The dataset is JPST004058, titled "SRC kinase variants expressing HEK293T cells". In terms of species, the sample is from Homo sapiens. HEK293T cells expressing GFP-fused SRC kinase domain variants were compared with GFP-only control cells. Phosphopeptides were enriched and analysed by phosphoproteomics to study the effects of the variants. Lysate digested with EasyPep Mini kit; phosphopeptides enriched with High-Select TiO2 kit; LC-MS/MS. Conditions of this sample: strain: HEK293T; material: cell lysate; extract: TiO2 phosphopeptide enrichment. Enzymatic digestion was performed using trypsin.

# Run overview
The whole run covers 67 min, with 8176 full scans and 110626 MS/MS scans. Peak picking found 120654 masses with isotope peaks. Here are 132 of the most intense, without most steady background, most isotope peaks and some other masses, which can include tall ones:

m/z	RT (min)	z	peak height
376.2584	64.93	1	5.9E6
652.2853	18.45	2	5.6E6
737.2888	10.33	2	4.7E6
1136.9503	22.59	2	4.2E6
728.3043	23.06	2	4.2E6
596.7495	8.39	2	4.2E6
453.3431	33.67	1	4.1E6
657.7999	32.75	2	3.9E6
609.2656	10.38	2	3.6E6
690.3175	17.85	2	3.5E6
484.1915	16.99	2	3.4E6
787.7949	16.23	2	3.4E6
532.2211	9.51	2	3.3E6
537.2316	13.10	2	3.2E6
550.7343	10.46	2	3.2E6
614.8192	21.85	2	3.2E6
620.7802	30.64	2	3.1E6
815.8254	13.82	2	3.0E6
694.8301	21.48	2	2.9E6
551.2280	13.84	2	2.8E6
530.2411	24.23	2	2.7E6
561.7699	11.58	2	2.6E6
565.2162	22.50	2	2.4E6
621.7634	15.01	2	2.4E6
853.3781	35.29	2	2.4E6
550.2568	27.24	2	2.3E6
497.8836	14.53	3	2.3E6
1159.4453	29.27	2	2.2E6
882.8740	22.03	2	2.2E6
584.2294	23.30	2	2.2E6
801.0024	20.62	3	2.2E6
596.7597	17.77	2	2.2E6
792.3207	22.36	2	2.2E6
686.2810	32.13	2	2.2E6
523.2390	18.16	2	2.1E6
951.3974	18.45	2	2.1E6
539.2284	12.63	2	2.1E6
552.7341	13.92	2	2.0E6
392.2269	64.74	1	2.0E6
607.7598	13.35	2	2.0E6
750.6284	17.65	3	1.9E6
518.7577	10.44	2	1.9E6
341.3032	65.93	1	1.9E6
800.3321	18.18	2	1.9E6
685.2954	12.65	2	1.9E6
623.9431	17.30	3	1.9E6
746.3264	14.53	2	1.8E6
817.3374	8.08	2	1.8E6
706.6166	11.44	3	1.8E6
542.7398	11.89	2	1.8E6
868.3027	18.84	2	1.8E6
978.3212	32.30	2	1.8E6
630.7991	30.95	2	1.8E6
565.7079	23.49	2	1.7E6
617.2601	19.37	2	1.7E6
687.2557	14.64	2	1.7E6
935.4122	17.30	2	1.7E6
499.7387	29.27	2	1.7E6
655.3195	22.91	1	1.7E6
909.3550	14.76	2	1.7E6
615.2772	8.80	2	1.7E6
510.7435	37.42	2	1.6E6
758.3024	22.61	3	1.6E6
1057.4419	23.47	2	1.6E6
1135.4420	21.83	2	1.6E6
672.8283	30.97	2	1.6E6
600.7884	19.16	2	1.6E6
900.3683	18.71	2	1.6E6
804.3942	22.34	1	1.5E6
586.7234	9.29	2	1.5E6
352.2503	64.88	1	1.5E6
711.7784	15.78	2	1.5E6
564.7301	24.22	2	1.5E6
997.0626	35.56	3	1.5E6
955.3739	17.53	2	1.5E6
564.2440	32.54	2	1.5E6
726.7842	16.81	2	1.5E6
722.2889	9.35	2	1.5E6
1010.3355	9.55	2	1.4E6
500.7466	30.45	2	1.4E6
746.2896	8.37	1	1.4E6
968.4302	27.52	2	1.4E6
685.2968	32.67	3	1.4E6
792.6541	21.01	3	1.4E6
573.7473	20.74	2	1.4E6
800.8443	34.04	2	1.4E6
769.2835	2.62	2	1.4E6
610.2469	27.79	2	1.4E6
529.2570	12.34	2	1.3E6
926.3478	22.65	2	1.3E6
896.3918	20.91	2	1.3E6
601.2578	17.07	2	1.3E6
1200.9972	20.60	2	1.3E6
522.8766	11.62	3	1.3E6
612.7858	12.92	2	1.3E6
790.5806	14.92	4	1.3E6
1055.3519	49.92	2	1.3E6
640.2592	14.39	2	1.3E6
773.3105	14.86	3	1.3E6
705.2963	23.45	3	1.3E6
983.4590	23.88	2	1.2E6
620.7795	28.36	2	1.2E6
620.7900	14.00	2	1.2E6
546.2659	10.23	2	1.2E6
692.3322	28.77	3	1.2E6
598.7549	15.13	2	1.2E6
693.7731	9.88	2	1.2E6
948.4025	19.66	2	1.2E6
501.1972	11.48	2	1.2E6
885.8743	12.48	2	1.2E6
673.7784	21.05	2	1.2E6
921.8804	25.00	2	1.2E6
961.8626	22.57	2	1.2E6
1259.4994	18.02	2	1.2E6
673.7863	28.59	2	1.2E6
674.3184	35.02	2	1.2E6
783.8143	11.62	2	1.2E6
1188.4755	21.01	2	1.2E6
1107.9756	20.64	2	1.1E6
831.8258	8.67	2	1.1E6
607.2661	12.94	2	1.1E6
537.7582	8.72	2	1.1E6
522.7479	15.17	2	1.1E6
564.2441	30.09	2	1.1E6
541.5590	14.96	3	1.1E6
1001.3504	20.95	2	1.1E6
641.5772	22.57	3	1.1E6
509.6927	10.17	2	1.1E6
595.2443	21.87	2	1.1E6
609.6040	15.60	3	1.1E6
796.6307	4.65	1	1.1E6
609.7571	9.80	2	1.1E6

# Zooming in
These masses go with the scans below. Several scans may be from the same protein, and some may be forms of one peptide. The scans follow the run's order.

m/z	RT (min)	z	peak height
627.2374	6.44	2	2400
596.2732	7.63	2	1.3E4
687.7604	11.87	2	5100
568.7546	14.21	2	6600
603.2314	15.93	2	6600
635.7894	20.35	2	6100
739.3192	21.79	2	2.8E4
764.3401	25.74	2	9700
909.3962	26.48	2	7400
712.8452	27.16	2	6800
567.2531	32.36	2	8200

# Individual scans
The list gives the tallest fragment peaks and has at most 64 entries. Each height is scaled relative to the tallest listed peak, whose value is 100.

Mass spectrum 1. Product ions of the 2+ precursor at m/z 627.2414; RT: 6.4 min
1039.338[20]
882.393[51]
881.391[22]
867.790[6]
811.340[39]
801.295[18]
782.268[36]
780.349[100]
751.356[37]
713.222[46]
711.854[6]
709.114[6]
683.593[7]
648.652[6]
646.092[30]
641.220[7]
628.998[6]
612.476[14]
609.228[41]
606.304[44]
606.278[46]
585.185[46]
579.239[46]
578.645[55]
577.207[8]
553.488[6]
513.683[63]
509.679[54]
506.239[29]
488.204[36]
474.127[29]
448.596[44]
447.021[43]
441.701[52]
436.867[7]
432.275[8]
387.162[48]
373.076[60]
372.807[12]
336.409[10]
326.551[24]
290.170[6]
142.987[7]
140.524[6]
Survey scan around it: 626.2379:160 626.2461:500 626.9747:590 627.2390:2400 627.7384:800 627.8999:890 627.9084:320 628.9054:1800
Assignments: y6 at 606.278; y8 at 780.349; y9 at 881.391; b2 at 373.076; b3 at 474.127; y5-NH3 at 488.204
Putative IDs:
- Y(+79.97)ETSSTSAGDR (confidence 0.90)

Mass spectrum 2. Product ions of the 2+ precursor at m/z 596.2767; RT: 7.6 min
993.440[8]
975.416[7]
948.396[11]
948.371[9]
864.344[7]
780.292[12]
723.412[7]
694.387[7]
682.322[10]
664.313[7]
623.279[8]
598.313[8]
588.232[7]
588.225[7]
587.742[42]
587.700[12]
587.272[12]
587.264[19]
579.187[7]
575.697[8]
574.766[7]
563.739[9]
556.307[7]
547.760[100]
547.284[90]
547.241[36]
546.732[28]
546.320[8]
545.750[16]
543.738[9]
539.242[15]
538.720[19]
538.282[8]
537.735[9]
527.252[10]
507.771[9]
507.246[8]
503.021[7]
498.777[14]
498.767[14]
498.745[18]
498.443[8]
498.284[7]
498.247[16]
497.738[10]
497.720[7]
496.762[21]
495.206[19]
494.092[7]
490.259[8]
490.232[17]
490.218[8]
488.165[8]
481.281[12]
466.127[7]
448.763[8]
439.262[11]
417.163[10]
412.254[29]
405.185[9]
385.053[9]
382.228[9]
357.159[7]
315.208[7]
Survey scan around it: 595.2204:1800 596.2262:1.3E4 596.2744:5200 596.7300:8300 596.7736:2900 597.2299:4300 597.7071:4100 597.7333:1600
Assignments: y4 at 412.254; y9 at 993.440; y10 2+ at 545.750; b7 at 780.292; y5-H3PO4 at 481.281; y7-H3PO4 at 723.412; y10-H3PO4 2+ at 496.762; b7-H3PO4 at 682.322; precursor-H3PO4 2+ at 547.284; precursor-H2O 2+ at 587.272
Putative IDs:
- TPDGNKS(+79.97)PAPK (confidence 0.99)

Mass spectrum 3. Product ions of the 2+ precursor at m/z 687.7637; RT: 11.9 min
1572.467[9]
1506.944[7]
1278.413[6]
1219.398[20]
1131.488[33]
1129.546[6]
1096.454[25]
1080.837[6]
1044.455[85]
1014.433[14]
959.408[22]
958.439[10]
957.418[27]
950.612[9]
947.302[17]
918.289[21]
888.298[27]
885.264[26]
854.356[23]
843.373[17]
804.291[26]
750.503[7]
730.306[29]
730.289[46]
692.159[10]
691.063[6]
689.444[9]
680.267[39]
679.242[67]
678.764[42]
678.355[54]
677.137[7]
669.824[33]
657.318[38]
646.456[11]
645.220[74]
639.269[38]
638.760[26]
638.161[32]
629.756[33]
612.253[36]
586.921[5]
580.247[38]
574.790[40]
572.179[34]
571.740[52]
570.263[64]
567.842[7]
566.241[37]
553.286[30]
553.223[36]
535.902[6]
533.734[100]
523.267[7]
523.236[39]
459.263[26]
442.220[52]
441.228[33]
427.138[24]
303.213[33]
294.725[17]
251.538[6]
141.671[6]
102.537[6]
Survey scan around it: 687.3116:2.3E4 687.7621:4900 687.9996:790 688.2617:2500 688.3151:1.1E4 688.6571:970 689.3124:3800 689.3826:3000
Assignments: y3 at 441.228; y4 at 570.263; y5 at 730.289; y6 at 843.373; y7 at 957.418; y8 at 1044.455; y9 at 1131.488; y9 2+ at 566.241; b5 at 645.220; precursor-H3PO4 2+ at 638.760; precursor-H2O 2+ at 678.764; precursor-NH3 2+ at 679.242; int(C(+57.02)EH) at 427.138
Putative IDs:
- Y(+79.97)SSNLC(+57.02)EHER (confidence 0.99)

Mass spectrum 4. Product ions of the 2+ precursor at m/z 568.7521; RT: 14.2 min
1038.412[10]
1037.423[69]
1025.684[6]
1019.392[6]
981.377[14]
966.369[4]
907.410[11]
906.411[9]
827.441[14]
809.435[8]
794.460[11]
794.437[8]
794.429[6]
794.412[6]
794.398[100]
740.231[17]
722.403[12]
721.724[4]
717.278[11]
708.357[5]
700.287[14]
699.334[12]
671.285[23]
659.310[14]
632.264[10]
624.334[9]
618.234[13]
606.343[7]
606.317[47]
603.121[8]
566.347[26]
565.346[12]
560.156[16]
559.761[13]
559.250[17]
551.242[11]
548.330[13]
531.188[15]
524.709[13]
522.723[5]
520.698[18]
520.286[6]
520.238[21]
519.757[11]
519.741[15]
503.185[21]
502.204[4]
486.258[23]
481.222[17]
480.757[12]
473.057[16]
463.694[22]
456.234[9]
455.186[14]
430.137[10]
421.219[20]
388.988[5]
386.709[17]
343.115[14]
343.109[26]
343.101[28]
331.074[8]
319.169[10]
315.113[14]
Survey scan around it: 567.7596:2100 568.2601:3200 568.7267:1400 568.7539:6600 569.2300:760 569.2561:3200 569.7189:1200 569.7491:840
Assignments: y3 at 319.169; y6 at 606.317; y8 at 794.398; y9 at 1037.423; b2 at 343.109; b3 at 430.137; b4 at 531.188; b6 at 717.278; a2 at 315.113; a4 at 503.185; precursor-H3PO4 2+ at 519.757
Putative IDs:
- VY(+79.97)STSVTGSR (confidence 0.99)

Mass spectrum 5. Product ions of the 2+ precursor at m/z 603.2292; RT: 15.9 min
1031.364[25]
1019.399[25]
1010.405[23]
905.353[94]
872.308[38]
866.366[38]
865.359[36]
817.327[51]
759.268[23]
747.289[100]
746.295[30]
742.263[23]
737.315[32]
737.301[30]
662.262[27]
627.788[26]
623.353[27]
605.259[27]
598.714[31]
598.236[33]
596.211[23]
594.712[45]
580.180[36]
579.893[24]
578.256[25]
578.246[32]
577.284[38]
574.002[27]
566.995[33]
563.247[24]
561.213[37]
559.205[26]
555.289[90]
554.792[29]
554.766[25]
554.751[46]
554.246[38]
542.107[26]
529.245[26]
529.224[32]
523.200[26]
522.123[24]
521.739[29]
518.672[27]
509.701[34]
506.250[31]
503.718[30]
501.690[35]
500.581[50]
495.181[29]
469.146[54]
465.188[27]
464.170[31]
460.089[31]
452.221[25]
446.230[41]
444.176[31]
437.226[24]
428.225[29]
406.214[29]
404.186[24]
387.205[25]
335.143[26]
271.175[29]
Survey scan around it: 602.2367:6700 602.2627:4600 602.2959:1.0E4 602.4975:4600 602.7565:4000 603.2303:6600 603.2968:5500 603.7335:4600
Assignments: y5 at 577.284; y6 at 737.301; y7 at 865.359; b3 at 469.146; precursor-H3PO4 2+ at 554.246; precursor-NH3 2+ at 594.712; precursor-H3PO4 2+ isotope at 554.751; y7 isotope at 866.366
Putative IDs:
- PY(+79.97)QC(+57.02)NVC(+57.02)GK (confidence 0.40)
- PY(+79.97)QC(+57.02)IEC(+57.02)R (confidence 0.15)
- anything else (confidence 0.45)
More than one sequence is compatible with the scan.

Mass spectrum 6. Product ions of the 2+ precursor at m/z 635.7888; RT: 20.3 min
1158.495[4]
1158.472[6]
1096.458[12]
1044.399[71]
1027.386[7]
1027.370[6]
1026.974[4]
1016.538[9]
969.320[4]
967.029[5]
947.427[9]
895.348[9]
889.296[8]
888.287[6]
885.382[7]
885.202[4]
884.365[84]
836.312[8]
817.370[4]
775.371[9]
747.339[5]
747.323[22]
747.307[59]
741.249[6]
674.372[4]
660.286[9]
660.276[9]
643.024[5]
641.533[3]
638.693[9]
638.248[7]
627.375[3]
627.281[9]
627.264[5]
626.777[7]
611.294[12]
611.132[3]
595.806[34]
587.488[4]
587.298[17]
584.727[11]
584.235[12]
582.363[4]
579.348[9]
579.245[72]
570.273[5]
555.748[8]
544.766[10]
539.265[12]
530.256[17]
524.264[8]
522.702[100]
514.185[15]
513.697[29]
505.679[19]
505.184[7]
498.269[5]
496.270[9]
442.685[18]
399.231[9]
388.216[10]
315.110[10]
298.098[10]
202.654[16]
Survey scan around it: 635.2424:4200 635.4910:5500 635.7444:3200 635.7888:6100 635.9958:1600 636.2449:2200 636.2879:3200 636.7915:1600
Assignments: y4 at 660.276; y5 at 747.307; y6 at 884.365; y6 2+ at 442.685; y7 at 1044.399; y7 2+ at 522.702; y8 2+ at 579.245; b4 at 524.264; b5 at 611.294; b8 at 1096.458; y3-H2O at 399.231; y7-NH3 at 1027.370; y7-H2O 2+ at 513.697; y7-NH3 2+ at 514.185; b6-H2O at 836.312; a4 at 496.270; precursor-H2O 2+ at 626.777; precursor-NH3 2+ at 627.281; int(C(+57.02)H) at 298.098
Putative IDs:
- IIC(+57.02)HSY(+79.97)LER (confidence 0.99)

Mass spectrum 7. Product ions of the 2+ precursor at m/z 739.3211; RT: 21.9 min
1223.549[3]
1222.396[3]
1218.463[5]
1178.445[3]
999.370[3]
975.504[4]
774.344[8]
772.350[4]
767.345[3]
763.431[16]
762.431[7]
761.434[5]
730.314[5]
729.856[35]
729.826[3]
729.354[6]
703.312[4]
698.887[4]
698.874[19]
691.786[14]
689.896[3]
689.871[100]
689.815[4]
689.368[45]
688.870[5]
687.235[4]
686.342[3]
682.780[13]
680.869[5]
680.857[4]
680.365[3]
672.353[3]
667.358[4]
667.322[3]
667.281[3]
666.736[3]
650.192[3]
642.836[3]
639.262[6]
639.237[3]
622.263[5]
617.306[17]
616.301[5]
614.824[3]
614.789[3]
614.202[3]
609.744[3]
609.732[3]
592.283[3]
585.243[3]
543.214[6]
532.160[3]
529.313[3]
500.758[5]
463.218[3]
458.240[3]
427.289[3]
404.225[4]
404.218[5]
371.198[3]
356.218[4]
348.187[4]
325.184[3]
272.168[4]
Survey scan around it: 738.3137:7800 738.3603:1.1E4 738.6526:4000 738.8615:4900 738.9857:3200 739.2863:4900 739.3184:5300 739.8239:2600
Assignments: y3 at 371.198; y4 at 458.240; y7 at 772.350; y9 at 1178.445; y10 2+ at 639.262; y11 2+ at 682.780; b4 at 543.214; precursor-H2O 2+ at 730.314
Putative IDs:
- ISVY(+79.97)YNEASSHK (confidence 0.85)
- ISVYY(+79.97)NEASSHK (confidence 0.05)
The doubt is over which residue is modified.

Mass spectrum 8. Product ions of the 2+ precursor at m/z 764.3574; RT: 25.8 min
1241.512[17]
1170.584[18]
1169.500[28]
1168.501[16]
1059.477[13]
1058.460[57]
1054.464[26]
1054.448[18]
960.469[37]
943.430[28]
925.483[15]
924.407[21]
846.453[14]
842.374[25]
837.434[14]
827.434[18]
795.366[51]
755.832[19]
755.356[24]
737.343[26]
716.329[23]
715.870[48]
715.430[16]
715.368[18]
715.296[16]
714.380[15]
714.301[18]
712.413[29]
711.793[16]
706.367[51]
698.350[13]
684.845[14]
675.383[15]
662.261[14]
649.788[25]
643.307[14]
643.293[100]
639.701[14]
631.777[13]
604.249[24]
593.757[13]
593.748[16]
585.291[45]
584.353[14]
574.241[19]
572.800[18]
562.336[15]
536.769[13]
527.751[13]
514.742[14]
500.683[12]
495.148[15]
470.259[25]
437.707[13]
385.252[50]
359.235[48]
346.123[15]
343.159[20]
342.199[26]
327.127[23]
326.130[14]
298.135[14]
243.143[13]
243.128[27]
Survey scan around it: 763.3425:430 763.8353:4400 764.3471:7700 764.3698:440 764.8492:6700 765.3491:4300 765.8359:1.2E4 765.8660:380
Assignments: y3 at 359.235; y7 at 675.383; y8 at 842.374; y9 at 943.430; y10 at 1058.460; y11 2+ at 593.757; y12 2+ at 643.293; b3 at 342.199; b4 at 470.259; b5 at 585.291; y10-H3PO4 at 960.469; y11-H2O at 1168.501; y11-NH3 at 1169.500; precursor-H3PO4 2+ at 715.368; precursor-H2O 2+ at 755.356; precursor-NH3 2+ at 755.832; int(VQD) at 343.159
Putative IDs:
- IEVQDTS(+79.97)GGTTALR (confidence 0.95)

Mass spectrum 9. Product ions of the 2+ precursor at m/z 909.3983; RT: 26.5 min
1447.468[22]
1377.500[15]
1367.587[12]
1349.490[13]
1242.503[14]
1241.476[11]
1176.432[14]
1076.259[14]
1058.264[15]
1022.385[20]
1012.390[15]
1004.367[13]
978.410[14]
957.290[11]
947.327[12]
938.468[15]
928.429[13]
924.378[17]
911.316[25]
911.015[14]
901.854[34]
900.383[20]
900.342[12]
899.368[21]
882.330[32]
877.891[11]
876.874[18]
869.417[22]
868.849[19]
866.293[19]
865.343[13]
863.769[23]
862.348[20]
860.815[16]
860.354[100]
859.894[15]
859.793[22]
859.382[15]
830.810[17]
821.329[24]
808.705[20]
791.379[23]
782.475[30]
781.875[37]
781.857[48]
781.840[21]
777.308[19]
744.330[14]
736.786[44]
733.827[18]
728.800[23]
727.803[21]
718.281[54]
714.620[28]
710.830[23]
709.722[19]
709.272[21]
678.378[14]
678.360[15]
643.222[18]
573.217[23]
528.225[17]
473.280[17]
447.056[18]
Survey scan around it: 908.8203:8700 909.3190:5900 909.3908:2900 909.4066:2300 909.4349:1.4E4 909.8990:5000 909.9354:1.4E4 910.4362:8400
Assignments: y6 at 678.360; b6 at 882.330; b9 at 1241.476; b12-NH3 2+ at 777.308; precursor-H2O 2+ at 900.383
Putative IDs:
- (-17.03)-QERY(+79.97)EIEETETVTK (confidence 0.60)
- anything else (confidence 0.40)

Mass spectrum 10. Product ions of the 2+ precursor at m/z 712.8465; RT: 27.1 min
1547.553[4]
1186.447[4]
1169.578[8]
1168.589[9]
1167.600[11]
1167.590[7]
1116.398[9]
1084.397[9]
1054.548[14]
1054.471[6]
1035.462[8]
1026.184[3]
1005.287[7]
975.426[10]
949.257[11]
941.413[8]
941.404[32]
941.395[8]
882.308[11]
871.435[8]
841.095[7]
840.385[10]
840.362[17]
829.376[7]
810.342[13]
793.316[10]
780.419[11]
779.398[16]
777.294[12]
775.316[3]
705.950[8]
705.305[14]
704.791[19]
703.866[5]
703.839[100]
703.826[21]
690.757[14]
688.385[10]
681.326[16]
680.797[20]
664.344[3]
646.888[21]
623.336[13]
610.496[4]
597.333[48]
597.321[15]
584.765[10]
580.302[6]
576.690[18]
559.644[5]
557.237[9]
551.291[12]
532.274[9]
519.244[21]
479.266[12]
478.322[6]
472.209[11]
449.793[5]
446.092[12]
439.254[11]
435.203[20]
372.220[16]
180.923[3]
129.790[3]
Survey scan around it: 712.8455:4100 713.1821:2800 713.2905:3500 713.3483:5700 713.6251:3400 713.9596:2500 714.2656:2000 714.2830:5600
Assignments: y3 at 372.220; y5 at 597.333; y6 at 840.362; y7 at 941.413; y9 at 1167.590; y5-NH3 at 580.302; y8-NH3 2+ at 519.244; b6-H2O at 810.342; b8-H2O at 1035.462; precursor-H2O 2+ at 703.839; y9 isotope at 1168.589
Putative IDs:
- QELITY(+79.97)PQPQK (confidence 0.99)

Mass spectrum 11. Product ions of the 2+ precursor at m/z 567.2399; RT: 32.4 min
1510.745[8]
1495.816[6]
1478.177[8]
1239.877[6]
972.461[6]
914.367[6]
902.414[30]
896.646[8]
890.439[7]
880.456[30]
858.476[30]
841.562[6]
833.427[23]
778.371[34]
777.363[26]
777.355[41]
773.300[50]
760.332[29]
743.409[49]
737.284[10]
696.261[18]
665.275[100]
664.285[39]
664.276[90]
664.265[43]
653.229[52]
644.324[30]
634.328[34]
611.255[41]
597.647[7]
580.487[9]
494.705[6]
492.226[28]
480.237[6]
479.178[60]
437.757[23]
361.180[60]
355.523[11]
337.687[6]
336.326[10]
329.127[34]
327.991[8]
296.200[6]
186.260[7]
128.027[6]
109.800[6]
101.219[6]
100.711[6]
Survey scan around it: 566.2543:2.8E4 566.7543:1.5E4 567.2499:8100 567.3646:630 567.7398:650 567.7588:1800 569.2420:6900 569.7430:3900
Assignments: y3 at 361.180; y4 at 492.226; y6 at 664.276; y7 at 777.355; y8 at 890.439; b6 at 773.300; y7-NH3 at 760.332; a2 at 329.127
Putative IDs:
- Y(+79.97)LLGDMEGR (confidence 0.99)

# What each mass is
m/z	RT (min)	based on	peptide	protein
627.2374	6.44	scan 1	Y(+79.97)ETSSTSAGDR	PPP1R12A
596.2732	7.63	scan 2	TPDGNKS(+79.97)PAPK	CALD1
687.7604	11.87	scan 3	Y(+79.97)SSNLC(+57.02)EHER	ZNF670
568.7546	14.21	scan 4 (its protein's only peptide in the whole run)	VY(+79.97)STSVTGSR	SH3BGRL3 (rests on one peptide)
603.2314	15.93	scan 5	PY(+79.97)QC(+57.02)NVC(+57.02)GK (only a guess)	-
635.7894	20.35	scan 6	IIC(+57.02)HSY(+79.97)LER	INCENP
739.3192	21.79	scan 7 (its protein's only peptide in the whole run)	ISVY(+79.97)YNEASSHK (site uncertain)	TUBB3 (rests on one peptide)
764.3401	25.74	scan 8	IEVQDTS(+79.97)GGTTALR	DDB1
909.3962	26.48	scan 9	(-17.03)-QERY(+79.97)EIEETETVTK (uncertain)	CALD1, if the peptide is right
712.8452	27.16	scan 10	QELITY(+79.97)PQPQK	RBM6
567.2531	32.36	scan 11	Y(+79.97)LLGDMEGR	DDB1

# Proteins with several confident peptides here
- Scans 8 and 11: 2 peptides of DNA damage-binding protein 1 (DDB1, Q16531). These scans cover residues 271-279 and 740-753 of its 1140 residues.